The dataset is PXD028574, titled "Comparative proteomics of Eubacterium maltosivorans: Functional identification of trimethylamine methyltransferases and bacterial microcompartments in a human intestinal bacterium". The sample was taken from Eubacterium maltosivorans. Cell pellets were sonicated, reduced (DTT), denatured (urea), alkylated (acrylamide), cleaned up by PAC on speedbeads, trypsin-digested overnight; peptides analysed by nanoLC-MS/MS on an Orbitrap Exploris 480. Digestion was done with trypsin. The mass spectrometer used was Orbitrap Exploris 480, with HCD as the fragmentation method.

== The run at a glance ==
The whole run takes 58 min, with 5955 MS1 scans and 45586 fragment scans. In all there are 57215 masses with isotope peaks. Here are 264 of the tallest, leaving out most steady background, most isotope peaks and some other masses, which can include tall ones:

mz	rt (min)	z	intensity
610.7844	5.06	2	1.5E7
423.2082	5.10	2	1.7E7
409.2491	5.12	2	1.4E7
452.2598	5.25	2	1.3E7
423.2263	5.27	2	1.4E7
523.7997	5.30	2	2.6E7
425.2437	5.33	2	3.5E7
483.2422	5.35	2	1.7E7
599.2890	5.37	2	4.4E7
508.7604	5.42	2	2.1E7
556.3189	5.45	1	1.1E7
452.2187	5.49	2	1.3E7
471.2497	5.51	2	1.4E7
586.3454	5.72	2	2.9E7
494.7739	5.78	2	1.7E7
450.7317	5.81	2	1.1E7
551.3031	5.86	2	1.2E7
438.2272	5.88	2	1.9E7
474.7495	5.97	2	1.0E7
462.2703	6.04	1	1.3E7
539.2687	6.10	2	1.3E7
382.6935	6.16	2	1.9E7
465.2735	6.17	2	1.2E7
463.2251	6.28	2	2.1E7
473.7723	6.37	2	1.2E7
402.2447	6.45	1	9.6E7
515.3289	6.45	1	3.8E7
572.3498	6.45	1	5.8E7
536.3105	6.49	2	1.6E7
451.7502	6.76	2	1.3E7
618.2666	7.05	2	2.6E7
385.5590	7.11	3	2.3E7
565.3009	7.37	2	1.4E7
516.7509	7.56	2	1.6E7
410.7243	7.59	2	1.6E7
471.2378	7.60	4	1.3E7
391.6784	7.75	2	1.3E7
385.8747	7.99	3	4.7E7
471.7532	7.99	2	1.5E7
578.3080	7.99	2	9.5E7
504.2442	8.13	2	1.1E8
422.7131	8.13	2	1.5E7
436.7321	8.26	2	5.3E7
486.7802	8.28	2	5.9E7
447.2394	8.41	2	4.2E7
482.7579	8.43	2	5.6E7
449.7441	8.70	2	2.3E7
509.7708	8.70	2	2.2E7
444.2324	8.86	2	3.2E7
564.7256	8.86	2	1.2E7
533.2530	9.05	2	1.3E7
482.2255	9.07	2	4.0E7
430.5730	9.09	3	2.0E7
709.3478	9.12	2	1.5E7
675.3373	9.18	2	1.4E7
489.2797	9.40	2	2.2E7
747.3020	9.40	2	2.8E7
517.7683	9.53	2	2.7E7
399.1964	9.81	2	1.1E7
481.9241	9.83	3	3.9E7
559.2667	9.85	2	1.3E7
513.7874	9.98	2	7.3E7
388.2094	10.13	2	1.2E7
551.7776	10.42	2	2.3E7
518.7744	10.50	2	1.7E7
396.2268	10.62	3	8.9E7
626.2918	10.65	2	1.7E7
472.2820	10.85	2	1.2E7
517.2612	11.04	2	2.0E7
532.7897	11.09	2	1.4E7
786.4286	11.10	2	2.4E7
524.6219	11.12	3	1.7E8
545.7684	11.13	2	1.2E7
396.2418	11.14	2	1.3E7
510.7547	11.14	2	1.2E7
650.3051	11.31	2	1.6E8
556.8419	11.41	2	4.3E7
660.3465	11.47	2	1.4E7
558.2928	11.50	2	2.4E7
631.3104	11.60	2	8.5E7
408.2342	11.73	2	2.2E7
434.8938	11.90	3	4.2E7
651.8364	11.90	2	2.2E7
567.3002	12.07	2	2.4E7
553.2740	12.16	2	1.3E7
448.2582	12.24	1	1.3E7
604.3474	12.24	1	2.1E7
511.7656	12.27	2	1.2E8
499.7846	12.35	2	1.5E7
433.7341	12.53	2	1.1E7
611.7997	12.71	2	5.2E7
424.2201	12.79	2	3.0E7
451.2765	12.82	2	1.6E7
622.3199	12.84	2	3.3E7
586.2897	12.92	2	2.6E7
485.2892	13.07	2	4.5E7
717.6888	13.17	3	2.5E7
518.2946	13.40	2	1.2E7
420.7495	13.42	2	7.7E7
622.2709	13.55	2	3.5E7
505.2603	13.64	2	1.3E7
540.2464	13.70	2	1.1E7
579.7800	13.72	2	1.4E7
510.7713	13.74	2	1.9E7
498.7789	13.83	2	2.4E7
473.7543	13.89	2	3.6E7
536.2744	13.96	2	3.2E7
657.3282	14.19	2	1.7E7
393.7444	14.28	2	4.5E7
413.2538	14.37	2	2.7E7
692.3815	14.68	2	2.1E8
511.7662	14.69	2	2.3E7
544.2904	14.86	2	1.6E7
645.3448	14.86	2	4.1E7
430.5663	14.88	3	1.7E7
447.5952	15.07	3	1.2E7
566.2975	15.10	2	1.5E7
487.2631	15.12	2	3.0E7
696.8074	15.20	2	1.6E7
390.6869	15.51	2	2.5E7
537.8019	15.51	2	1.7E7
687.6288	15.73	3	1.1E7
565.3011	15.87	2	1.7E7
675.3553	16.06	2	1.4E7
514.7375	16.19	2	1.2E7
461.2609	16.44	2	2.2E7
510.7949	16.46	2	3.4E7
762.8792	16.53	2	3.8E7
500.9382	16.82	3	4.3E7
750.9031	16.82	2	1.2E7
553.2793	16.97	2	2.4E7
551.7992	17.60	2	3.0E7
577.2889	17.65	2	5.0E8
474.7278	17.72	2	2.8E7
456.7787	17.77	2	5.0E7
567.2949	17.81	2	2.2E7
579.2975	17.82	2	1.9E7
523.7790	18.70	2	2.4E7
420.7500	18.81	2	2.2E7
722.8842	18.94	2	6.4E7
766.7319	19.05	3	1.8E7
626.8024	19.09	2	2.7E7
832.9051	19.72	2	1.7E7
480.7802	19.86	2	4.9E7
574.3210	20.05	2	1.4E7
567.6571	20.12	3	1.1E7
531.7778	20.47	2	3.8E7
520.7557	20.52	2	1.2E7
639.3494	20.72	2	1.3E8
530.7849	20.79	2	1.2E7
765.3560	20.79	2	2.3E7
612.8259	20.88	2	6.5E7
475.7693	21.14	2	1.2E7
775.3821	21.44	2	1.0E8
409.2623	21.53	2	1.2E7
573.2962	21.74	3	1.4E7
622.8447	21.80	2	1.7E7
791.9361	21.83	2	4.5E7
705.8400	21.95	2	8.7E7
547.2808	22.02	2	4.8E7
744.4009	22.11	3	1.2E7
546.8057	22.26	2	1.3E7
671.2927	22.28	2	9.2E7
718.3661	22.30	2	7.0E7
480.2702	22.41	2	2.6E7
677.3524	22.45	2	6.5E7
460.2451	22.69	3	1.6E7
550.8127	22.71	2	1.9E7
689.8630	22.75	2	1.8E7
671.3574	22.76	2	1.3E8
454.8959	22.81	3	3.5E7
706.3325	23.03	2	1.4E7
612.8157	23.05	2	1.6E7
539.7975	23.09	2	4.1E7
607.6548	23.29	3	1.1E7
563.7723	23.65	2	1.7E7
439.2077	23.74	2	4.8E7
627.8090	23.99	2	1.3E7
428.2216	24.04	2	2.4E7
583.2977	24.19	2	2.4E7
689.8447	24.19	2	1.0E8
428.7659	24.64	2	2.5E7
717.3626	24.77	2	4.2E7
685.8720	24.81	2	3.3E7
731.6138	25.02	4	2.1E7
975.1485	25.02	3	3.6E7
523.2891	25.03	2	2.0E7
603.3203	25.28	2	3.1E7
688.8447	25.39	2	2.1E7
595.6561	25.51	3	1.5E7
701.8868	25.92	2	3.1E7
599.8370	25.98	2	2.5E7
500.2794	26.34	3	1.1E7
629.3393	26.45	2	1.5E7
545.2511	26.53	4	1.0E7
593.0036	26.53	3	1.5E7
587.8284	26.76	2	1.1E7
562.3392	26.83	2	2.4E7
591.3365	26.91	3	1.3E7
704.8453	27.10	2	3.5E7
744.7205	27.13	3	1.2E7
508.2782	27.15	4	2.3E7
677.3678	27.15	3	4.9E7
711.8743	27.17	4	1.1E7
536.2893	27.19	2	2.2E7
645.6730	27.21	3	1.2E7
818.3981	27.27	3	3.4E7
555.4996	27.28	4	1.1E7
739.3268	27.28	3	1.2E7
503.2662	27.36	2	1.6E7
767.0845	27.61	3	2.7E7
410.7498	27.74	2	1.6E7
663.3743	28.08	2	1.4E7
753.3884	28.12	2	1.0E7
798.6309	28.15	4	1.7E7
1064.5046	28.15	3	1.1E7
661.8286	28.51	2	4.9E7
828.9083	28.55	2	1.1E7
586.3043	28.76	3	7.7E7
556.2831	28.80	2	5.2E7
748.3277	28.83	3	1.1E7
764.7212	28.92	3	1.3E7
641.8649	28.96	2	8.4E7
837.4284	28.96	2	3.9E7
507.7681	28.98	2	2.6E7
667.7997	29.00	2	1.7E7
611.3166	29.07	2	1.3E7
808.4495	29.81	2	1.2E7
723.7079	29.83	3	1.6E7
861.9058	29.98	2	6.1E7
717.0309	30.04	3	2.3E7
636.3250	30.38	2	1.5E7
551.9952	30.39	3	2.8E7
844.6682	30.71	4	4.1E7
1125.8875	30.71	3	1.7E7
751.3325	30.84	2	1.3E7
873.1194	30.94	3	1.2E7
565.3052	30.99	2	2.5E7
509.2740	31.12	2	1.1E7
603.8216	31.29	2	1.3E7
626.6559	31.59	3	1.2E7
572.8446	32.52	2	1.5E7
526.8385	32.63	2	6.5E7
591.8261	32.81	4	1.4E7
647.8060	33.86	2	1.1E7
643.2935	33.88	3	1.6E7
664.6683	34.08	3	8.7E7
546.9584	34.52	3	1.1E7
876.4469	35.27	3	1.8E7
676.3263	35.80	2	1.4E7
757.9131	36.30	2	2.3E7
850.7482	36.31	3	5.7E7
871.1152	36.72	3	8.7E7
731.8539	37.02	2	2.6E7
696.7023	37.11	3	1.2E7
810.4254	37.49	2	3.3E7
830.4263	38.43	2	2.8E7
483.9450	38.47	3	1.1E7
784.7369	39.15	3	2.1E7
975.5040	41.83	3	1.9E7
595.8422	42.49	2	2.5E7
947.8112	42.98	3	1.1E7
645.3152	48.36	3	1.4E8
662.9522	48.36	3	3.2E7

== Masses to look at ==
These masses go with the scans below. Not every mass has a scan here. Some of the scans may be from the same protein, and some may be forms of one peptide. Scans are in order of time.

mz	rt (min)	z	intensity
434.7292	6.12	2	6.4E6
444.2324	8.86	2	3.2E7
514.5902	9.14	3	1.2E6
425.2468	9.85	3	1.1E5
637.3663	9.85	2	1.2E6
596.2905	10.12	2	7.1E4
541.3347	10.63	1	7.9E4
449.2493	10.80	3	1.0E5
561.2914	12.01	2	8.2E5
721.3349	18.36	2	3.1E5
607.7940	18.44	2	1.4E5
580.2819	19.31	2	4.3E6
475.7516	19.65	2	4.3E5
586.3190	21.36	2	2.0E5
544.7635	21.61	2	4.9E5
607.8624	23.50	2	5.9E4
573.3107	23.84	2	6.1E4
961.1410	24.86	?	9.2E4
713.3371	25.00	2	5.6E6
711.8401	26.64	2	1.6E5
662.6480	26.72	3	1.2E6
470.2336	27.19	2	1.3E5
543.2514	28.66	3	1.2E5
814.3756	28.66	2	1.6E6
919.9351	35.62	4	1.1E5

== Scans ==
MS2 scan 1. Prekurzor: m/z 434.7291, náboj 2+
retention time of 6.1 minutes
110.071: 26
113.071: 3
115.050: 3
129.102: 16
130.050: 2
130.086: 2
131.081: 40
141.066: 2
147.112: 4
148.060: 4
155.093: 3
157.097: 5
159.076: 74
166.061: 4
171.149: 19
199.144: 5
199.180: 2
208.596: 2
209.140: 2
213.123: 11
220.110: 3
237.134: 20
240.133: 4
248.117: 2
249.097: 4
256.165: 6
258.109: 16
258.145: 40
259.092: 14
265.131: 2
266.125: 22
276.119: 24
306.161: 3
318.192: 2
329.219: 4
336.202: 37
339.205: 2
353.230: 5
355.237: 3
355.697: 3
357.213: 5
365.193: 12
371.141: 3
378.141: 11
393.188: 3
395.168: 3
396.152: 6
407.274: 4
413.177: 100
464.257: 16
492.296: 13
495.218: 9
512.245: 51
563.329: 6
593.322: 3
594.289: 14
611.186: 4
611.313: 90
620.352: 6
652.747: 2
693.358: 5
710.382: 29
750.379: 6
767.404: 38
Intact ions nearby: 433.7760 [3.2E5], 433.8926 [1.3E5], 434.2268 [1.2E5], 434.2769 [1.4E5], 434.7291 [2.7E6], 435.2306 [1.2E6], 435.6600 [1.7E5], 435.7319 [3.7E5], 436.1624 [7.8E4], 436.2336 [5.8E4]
Fragment assignments:
m/z 148.060: y1
m/z 276.119: y2
m/z 413.177: y3
m/z 512.245: y4
m/z 611.313: y5
m/z 306.161: y5(2+)
m/z 710.382: y6
m/z 355.697: y6(2+)
m/z 767.404: y7
m/z 159.076: b2
m/z 258.145: b3
m/z 357.213: b4
m/z 130.050: y1-18
m/z 258.109: y2-18
m/z 259.092: y2-17
m/z 395.168: y3-18
m/z 396.152: y3-17
m/z 495.218: y4-17
m/z 594.289: y5-17
m/z 693.358: y6-17
m/z 750.379: y7-17
m/z 141.066: b2-18
m/z 240.133: b3-18
m/z 339.205: b4-18
m/z 131.081: a2
m/z 329.219: a4
m/z 129.102: GV-28 internal
m/z 157.097: GV internal
m/z 171.149: VV-28 internal
m/z 199.144: VV internal
m/z 209.140: VH-28 internal
m/z 237.134: VH internal
m/z 256.165: GVV internal
m/z 266.125: HQ internal
m/z 336.202: VVH internal
m/z 365.193: VHQ internal
m/z 110.071: immonium H
Hits:
* TGVVVHQE (very strong)

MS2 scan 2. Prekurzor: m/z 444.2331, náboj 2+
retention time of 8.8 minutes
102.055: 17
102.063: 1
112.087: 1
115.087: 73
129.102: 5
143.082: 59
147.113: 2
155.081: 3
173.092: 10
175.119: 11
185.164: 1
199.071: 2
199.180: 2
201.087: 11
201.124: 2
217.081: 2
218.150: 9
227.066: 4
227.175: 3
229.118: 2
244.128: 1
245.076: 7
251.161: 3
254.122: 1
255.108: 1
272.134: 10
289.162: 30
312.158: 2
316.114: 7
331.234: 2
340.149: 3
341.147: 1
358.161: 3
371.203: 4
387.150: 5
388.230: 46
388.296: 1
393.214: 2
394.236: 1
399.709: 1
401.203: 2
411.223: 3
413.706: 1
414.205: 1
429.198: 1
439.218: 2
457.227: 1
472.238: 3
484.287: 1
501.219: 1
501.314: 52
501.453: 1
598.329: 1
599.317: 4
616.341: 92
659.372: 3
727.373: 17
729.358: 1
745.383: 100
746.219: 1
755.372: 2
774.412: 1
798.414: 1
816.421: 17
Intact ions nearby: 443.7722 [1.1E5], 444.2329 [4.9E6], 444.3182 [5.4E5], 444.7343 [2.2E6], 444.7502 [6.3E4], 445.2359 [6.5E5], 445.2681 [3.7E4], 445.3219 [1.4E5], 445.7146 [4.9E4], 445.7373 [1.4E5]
Fragment assignments:
m/z 175.119: y1
m/z 289.162: y2
m/z 388.230: y3
m/z 501.314: y4
m/z 251.161: y4(2+)
m/z 616.341: y5
m/z 745.383: y6
m/z 816.421: y7
m/z 143.082: b2
m/z 387.150: b4
m/z 272.134: y2-17
m/z 371.203: y3-17
m/z 484.287: y4-17
m/z 598.329: y5-18
m/z 599.317: y5-17
m/z 727.373: y6-18
m/z 798.414: y7-18
m/z 399.709: y7-18(2+)
m/z 115.087: a2
m/z 244.128: a3
m/z 173.092: AE-28 internal
m/z 201.087: AE internal
m/z 201.124: DL-28 internal
m/z 217.081: ED-28 internal
m/z 227.066: ED-18 internal
m/z 229.118: DL internal
m/z 245.076: ED internal
m/z 316.114: AED internal
m/z 340.149: EDL-18 internal
m/z 358.161: EDL internal
m/z 429.198: AEDL internal
m/z 457.227: EDLV internal
m/z 102.055: immonium E
m/z 112.087: immonium R-17
Hits:
* AAEDLVNR (very strong)

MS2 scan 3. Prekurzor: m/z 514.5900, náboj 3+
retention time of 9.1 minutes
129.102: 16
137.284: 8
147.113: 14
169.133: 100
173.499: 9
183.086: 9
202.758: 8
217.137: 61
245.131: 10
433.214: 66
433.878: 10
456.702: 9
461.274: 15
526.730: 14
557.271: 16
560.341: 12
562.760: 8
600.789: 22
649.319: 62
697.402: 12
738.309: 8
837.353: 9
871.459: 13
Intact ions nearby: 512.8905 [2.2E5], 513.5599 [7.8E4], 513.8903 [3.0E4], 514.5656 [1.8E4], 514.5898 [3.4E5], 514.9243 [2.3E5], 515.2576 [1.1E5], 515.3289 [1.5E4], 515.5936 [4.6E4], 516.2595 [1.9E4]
Fragment assignments:
m/z 147.113: y1
m/z 461.274: y4
m/z 560.341: y5
m/z 697.402: y6
m/z 871.459: y7
m/z 557.271: y9(2+)
m/z 600.789: y10(2+)
m/z 649.319: y11(2+)
m/z 433.214: y11(3+)
m/z 245.131: b2
m/z 129.102: y1-18
m/z 217.137: a2
Hits:
* LMPSNQC[Propionamide]HVTNVK (strong)

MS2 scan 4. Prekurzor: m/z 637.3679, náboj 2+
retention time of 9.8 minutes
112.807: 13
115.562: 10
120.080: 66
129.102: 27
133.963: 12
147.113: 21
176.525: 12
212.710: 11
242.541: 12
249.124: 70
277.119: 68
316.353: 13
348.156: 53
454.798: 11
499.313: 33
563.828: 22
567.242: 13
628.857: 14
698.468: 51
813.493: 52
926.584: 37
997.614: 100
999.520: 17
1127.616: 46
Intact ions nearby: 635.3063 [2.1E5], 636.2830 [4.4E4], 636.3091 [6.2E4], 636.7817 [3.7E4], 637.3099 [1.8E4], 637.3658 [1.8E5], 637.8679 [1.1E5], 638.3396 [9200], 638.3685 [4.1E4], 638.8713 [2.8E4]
Fragment assignments:
m/z 147.113: y1
m/z 698.468: y6
m/z 813.493: y7
m/z 926.584: y8
m/z 997.614: y9
m/z 499.313: y9(2+)
m/z 563.828: y10(2+)
m/z 277.119: b2
m/z 348.156: b3
m/z 999.520: b9
m/z 1127.616: b10
m/z 129.102: y1-18
m/z 249.124: a2
m/z 628.857: precursor-17(2+)
m/z 120.080: immonium F
Hits:
* FEALDARPVKK (very strong)

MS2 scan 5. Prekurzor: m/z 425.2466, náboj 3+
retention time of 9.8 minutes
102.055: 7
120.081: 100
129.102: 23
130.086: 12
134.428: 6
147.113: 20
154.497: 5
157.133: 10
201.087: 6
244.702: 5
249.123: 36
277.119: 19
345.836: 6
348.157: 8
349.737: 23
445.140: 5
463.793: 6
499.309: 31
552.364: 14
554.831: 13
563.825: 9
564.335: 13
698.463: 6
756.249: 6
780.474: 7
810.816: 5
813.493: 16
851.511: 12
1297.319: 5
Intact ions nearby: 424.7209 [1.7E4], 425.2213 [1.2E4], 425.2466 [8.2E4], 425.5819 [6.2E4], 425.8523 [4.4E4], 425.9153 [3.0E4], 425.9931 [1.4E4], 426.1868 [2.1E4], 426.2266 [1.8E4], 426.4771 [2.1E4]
Same neutral mass as scan 4, at another charge and at about the same time. Recurring here: scan 4's b2, b3, y1, y6, y7, y9(2+) and y10(2+).
Fragment assignments:
m/z 147.113: y1
m/z 698.463: y6
m/z 349.737: y6(2+)
m/z 813.493: y7
m/z 463.793: y8(2+)
m/z 499.309: y9(2+)
m/z 563.825: y10(2+)
m/z 277.119: b2
m/z 348.157: b3
m/z 129.102: y1-18
m/z 130.086: y1-17
m/z 554.831: y10-18(2+)
m/z 249.123: a2
m/z 201.087: EA internal
m/z 102.055: immonium E
m/z 120.081: immonium F
Hits:
* FEALDARPVKK (very strong)

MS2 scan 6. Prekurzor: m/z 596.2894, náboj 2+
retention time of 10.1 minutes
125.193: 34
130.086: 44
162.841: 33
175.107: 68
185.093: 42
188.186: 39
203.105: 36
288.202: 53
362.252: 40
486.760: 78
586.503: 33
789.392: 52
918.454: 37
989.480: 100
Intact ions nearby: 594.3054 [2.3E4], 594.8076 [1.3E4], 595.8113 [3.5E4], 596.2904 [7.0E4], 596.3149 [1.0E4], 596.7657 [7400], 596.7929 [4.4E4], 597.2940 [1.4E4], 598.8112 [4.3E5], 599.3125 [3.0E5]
Fragment assignments:
m/z 789.392: y7
m/z 918.454: y8
m/z 989.480: y9
m/z 203.105: b2
m/z 130.086: y1-17
m/z 185.093: b2-18
m/z 175.107: a2
Hits:
* TTAELEAAEEK (strong)

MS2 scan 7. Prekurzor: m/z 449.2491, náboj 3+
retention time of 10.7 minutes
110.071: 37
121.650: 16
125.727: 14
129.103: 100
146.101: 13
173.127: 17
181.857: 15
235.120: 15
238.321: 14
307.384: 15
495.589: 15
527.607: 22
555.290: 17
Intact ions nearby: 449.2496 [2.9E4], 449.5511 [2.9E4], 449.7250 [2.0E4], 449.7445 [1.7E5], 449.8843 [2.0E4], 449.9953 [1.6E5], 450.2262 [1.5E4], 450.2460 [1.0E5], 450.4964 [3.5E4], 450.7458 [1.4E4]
Fragment assignments: no ion series assigned
Hits: none found

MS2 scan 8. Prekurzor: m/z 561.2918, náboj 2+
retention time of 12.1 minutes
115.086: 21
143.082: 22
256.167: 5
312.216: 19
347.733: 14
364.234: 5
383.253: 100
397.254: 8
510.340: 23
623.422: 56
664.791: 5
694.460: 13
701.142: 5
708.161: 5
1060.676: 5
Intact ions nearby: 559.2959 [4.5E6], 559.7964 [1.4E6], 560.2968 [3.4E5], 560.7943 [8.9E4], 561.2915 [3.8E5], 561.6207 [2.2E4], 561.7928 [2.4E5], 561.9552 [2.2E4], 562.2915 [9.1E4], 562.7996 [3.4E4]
Fragment assignments:
m/z 143.082: b2
m/z 256.167: b3
m/z 115.086: a2
Hits:
* AALM[Oxidation]TAAIMRG (weak)
* AALMTAAIM[Oxidation]RG (very weak)

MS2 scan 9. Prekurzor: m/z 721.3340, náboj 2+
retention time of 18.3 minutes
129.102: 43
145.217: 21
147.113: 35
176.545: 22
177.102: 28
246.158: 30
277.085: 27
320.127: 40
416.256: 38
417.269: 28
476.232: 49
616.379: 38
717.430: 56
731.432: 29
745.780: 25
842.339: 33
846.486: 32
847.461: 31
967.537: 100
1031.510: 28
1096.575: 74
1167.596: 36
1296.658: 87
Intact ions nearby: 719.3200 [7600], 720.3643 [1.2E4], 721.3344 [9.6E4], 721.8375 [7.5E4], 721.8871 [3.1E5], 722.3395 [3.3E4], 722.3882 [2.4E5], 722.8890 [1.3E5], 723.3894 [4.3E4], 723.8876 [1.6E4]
Fragment assignments:
m/z 246.158: y2
m/z 416.256: y4
m/z 616.379: y6
m/z 717.430: y7
m/z 846.486: y8
m/z 320.127: b3
m/z 177.102: a2
Hits:
* GFDEM[Oxidation]ETTVGIAR (strong)

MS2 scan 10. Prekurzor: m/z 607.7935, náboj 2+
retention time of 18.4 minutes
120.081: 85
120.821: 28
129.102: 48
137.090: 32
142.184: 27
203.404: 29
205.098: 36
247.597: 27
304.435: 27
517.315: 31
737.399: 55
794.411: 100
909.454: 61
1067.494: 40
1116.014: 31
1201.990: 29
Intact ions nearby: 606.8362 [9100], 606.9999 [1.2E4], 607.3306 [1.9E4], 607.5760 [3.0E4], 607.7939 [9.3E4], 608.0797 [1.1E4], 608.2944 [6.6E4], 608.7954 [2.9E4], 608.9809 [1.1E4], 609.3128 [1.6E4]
Fragment assignments:
m/z 517.315: y5
m/z 737.399: y7
m/z 794.411: y8
m/z 909.454: y9
m/z 1067.494: y11
m/z 205.098: b2
m/z 120.081: immonium F
Hits:
* FGTDGGYTAGLR (very strong)

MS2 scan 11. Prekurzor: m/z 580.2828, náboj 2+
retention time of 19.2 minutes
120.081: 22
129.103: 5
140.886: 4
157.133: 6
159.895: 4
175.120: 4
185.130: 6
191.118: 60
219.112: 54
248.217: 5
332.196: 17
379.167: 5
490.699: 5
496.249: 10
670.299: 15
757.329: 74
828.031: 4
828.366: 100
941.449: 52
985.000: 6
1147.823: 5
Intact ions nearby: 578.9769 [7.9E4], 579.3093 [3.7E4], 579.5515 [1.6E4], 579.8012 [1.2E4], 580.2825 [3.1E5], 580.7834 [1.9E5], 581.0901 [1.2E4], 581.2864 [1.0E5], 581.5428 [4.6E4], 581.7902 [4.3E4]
Fragment assignments:
m/z 175.120: y1
m/z 496.249: y4
m/z 670.299: y5
m/z 757.329: y6
m/z 379.167: y6(2+)
m/z 828.366: y7
m/z 941.449: y8
m/z 219.112: b2
m/z 332.196: b3
m/z 191.118: a2
m/z 157.133: LA-28 internal
m/z 185.130: LA internal
m/z 120.081: immonium F
Hits:
* AFLASC[Propionamide]YASR (strong)

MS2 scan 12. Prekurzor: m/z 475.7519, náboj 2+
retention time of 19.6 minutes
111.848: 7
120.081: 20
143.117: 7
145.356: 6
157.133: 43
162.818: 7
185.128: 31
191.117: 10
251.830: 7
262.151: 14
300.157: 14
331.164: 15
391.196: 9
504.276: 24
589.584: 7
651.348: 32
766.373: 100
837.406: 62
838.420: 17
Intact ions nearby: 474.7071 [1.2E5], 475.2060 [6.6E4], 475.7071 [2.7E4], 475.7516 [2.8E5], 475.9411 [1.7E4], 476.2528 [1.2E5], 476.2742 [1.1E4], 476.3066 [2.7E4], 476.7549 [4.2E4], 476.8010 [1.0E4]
Fragment assignments:
m/z 262.151: y2
m/z 391.196: y3
m/z 504.276: y4
m/z 651.348: y5
m/z 766.373: y6
m/z 837.406: y7
m/z 185.128: b2
m/z 300.157: b3
m/z 157.133: a2
m/z 120.081: immonium F
Hits:
* LADFIESR (very strong)

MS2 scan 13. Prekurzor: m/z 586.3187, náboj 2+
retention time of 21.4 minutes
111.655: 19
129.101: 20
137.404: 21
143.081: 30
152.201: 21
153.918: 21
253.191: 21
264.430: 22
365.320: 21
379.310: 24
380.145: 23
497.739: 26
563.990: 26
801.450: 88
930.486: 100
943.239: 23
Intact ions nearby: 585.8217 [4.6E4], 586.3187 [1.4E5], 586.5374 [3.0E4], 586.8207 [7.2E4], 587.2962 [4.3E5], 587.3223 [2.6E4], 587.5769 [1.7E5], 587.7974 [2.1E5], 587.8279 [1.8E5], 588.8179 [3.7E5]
Fragment assignments:
m/z 801.450: y7
m/z 930.486: y8
m/z 143.081: b2
Hits:
* AAVEEDVLIGR (strong)

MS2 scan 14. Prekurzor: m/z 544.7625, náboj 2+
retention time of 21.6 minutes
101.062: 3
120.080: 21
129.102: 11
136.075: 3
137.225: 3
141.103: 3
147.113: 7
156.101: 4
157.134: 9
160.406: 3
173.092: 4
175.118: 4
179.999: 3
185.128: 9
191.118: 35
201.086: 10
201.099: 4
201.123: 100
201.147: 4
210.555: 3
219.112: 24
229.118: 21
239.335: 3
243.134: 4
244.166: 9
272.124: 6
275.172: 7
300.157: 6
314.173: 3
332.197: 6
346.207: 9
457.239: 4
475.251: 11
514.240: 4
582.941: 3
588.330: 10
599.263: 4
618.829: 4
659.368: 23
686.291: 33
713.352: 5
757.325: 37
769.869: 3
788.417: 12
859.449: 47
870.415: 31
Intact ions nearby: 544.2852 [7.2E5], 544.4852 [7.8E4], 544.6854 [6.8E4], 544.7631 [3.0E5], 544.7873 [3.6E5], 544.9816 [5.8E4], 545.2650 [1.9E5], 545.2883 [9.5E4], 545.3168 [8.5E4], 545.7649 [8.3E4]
Compared with scan 11, the neutral mass is about 71.04 Da lighter. The peaks in common include scan 11's b2, b3 and y1. Moved by the same mass: scan 11's y5 to 599.263, y6 to 686.291, y7 to 757.325, y8 to 870.415.
Fragment assignments:
m/z 175.118: y1
m/z 599.263: y5
m/z 686.291: y6
m/z 757.325: y7
m/z 870.415: y8
m/z 219.112: b2
m/z 332.197: b3
m/z 201.099: b2-18
m/z 191.118: a2
m/z 120.080: immonium F
m/z 136.075: immonium Y
Hits:
* AFLASCYASR (very strong)

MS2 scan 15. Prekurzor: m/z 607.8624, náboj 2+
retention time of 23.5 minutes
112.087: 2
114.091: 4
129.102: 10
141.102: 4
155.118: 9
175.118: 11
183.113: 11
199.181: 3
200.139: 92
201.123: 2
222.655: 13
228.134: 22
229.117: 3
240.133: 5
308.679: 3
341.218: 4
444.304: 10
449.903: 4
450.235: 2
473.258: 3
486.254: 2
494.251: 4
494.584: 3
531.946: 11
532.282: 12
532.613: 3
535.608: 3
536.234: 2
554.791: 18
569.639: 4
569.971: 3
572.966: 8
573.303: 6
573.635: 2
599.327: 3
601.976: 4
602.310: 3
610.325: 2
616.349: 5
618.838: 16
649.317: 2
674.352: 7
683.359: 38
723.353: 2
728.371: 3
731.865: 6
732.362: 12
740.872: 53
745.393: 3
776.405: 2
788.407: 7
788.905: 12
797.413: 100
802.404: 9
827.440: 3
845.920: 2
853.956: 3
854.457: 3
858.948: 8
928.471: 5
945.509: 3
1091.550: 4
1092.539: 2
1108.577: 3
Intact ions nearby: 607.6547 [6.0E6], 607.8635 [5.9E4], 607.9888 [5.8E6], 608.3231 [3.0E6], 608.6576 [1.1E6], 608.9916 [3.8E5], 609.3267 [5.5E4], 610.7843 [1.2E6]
Fragment assignments: no ion series assigned
Hits: unidentified
A peptide near this m/z would explain some peaks: NILDEKYTVEGDLRR [z=3] - y1 175.118, b2 228.134, b3 341.218, y3 444.304, y5 616.349, y6 745.393, y8 945.509, y9 1108.577

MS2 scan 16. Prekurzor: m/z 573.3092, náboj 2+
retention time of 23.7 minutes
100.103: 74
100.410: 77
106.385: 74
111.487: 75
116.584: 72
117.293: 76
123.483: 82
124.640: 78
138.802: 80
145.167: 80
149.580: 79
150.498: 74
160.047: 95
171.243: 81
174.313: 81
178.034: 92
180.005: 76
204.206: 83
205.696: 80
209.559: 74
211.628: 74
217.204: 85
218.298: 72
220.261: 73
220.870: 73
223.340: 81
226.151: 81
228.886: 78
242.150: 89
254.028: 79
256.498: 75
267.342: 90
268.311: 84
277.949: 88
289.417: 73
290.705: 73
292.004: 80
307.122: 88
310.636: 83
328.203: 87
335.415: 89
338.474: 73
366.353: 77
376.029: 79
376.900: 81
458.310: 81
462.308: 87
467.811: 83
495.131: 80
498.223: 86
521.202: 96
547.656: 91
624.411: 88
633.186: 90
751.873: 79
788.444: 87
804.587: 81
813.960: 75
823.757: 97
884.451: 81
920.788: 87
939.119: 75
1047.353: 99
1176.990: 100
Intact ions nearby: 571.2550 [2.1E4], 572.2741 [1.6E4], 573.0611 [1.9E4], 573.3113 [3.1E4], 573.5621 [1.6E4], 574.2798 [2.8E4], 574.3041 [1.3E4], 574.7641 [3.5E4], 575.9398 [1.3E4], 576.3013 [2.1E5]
Fragment assignments: no ion series assigned
Hits: no peptide assigned

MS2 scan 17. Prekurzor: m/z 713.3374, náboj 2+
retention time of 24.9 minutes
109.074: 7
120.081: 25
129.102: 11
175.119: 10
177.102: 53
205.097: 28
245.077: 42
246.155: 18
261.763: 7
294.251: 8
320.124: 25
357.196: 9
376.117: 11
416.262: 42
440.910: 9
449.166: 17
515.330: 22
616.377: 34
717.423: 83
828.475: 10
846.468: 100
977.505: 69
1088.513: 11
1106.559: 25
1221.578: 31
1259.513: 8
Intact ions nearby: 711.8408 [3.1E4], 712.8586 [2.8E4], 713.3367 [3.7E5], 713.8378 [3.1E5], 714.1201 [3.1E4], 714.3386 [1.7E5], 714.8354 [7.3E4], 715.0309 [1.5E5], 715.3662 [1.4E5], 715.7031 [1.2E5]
Against scan 9, this peptide measures about 15.99 Da lighter. Shared peaks include scan 9's b3, y2, y4, y6, y7 and y8.
Fragment assignments:
m/z 175.119: y1
m/z 246.155: y2
m/z 416.262: y4
m/z 515.330: y5
m/z 616.377: y6
m/z 717.423: y7
m/z 846.468: y8
m/z 977.505: y9
m/z 1106.559: y10
m/z 1221.578: y11
m/z 205.097: b2
m/z 320.124: b3
m/z 449.166: b4
m/z 177.102: a2
m/z 245.077: DE internal
m/z 376.117: DEM internal
m/z 120.081: immonium F
Hits:
* GFDEMETTVGIAR (very strong)

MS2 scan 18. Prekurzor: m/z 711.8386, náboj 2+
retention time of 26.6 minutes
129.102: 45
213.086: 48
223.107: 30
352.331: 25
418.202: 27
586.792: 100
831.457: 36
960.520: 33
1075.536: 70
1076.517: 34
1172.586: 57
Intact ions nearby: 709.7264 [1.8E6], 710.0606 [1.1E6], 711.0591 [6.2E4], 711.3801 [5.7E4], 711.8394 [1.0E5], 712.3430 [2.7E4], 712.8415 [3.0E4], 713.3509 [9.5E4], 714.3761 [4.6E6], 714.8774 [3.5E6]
Fragment assignments:
m/z 831.457: y7
m/z 1075.536: y9
m/z 1172.586: y10
m/z 586.792: y10(2+)
m/z 223.107: a2
m/z 213.086: PD internal
Hits:
* YSPDETLEDVVR (strong)

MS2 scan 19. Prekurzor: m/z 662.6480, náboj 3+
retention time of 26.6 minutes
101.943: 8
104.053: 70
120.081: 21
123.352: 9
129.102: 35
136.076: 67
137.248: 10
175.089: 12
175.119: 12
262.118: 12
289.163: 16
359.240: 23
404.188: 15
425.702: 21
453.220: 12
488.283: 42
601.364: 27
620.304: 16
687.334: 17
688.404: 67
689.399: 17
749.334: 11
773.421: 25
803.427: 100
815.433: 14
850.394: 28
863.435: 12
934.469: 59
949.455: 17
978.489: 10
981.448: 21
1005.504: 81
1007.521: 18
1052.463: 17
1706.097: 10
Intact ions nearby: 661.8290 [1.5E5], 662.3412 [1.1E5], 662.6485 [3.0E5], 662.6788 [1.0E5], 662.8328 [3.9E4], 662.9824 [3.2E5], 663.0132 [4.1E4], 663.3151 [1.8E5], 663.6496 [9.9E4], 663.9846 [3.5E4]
Fragment assignments:
m/z 175.119: y1
m/z 359.240: y3
m/z 488.283: y4
m/z 601.364: y5
m/z 688.404: y6
m/z 803.427: y7
m/z 934.469: y8
m/z 1005.504: y9
m/z 687.334: b6
m/z 850.394: b7
m/z 425.702: b7(2+)
m/z 981.448: b8
m/z 1052.463: b9
m/z 104.053: immonium M
m/z 136.076: immonium Y
Hits:
* TEKAQEYMAMDSLEIAR (very strong)

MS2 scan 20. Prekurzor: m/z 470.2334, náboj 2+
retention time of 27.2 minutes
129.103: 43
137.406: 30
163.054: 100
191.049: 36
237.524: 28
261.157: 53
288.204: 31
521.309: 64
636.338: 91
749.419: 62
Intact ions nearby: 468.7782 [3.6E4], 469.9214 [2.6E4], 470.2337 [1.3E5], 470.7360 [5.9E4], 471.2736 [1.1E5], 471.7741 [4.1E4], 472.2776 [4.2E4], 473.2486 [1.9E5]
Fragment assignments:
m/z 261.157: y2
m/z 521.309: y4
m/z 636.338: y5
m/z 749.419: y6
m/z 191.049: b2
m/z 129.103: y1-18
m/z 163.054: a2
Hits:
* SCLDFLNK (very strong)

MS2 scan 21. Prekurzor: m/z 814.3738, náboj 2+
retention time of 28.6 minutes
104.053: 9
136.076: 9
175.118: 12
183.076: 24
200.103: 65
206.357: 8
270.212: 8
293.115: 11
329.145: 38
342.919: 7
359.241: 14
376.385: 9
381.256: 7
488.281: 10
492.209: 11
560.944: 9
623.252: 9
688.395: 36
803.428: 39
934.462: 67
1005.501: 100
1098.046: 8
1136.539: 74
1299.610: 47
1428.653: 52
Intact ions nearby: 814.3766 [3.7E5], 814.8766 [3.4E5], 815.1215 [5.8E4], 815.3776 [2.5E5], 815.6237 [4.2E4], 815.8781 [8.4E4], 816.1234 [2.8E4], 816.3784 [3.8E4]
Relative to scan 19, the neutral mass is about 358.19 Da lighter. Shared peaks include that scan's y1, y3, y4, y6, y7, y8 and y9. Shifted by that mass: that scan's b6 to 329.145 (b3 here), b7 to 492.209 (b4 here), b8 to 623.252 (b5 here).
Fragment assignments:
m/z 175.118: y1
m/z 359.241: y3
m/z 488.281: y4
m/z 688.395: y6
m/z 803.428: y7
m/z 934.462: y8
m/z 1005.501: y9
m/z 1136.539: y10
m/z 1299.610: y11
m/z 1428.653: y12
m/z 200.103: b2
m/z 329.145: b3
m/z 492.209: b4
m/z 623.252: b5
m/z 183.076: b2-17
m/z 293.115: EY internal
m/z 104.053: immonium M
m/z 136.076: immonium Y
Hits:
* AQEYMAMDSLEIAR (very strong)

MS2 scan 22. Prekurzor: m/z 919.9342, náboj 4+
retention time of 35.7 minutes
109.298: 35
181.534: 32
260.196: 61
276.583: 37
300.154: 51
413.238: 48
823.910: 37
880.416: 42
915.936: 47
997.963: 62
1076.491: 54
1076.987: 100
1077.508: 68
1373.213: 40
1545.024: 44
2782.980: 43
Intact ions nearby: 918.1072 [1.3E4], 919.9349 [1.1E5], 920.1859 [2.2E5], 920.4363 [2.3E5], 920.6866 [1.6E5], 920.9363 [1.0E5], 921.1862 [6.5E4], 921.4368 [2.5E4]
Fragment assignments:
m/z 260.196: y2
m/z 880.416: y16(2+)
m/z 915.936: y17(2+)
m/z 1076.491: y20(2+)
m/z 300.154: b3
m/z 413.238: b4
m/z 1076.987: y20(2+) isotope
Hits:
* ELGLPEITDEEVEAGTYANGSQDMPDRDVVADLK (weak)

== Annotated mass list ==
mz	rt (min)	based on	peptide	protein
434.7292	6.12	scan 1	TGVVVHQE	OsmC family peroxiredoxin (A0A4P9C5M1)
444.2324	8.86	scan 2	AAEDLVNR	pduC
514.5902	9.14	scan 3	LMPSNQC[Propionamide]HVTNVK	pduC
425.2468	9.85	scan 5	FEALDARPVKK	pduC
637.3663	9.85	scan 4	FEALDARPVKK	pduC
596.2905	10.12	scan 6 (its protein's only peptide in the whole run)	TTAELEAAEEK	Peptidase (A0A4P9C6T5) (rests on one peptide)
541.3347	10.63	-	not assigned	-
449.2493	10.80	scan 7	not assigned	-
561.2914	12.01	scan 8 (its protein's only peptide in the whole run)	AALM[Oxidation]TAAIMRG (only a guess)	folP, if the peptide is right (rests on one peptide)
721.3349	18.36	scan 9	GFDEM[Oxidation]ETTVGIAR	pduC
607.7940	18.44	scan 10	FGTDGGYTAGLR	Peptidase M20 dimerisation domain-containing protein (A0A4V1GM09)
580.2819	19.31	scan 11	AFLASC[Propionamide]YASR	pduC
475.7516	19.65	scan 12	LADFIESR	OsmC family peroxiredoxin (A0A4P9C5M1)
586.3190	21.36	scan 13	AAVEEDVLIGR	Peptidase M20 dimerisation domain-containing protein (A0A4V1GM09)
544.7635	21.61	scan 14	AFLASCYASR	pduC
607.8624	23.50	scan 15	not assigned	-
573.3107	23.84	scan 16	not assigned	-
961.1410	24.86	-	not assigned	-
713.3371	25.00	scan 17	GFDEMETTVGIAR	pduC
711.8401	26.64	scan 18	YSPDETLEDVVR	Peptidase M20 dimerisation domain-containing protein (A0A4V1GM09)
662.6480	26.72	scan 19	TEKAQEYMAMDSLEIAR	pduC
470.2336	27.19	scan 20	SCLDFLNK	TetR/AcrR family transcriptional regulator (A0A4P9CBQ2)
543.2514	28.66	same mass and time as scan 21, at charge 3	AQEYMAMDSLEIAR	pduC
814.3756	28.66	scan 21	AQEYMAMDSLEIAR	pduC
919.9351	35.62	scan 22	ELGLPEITDEEVEAGTYANGSQDMPDRDVVADLK (uncertain)	pduC, if the peptide is right

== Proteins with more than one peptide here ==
- Scans 1 and 12: 2 peptides of OsmC family peroxiredoxin (CPZ25_005310, A0A4P9C5M1). These scans cover residues 119-126 and 142-149 of its 149 residues.
- Scans 2, 3, 4, 5, 9, 11, 14, 17, 19 and 21: 7 peptides of Propanediol dehydratase large subunit PduC (pduC, A0A4P9C890). These scans cover residues 6-16, 73-89, 136-148, 165-177, 243-252 and 459-466 of its 552 residues. Scan 22 may belong here too.
- Scans 10, 13 and 18: 3 peptides of Peptidase M20 dimerisation domain-containing protein (CPZ25_010020, A0A4V1GM09). These scans cover residues 91-101, 263-274 and 348-359 of its 406 residues.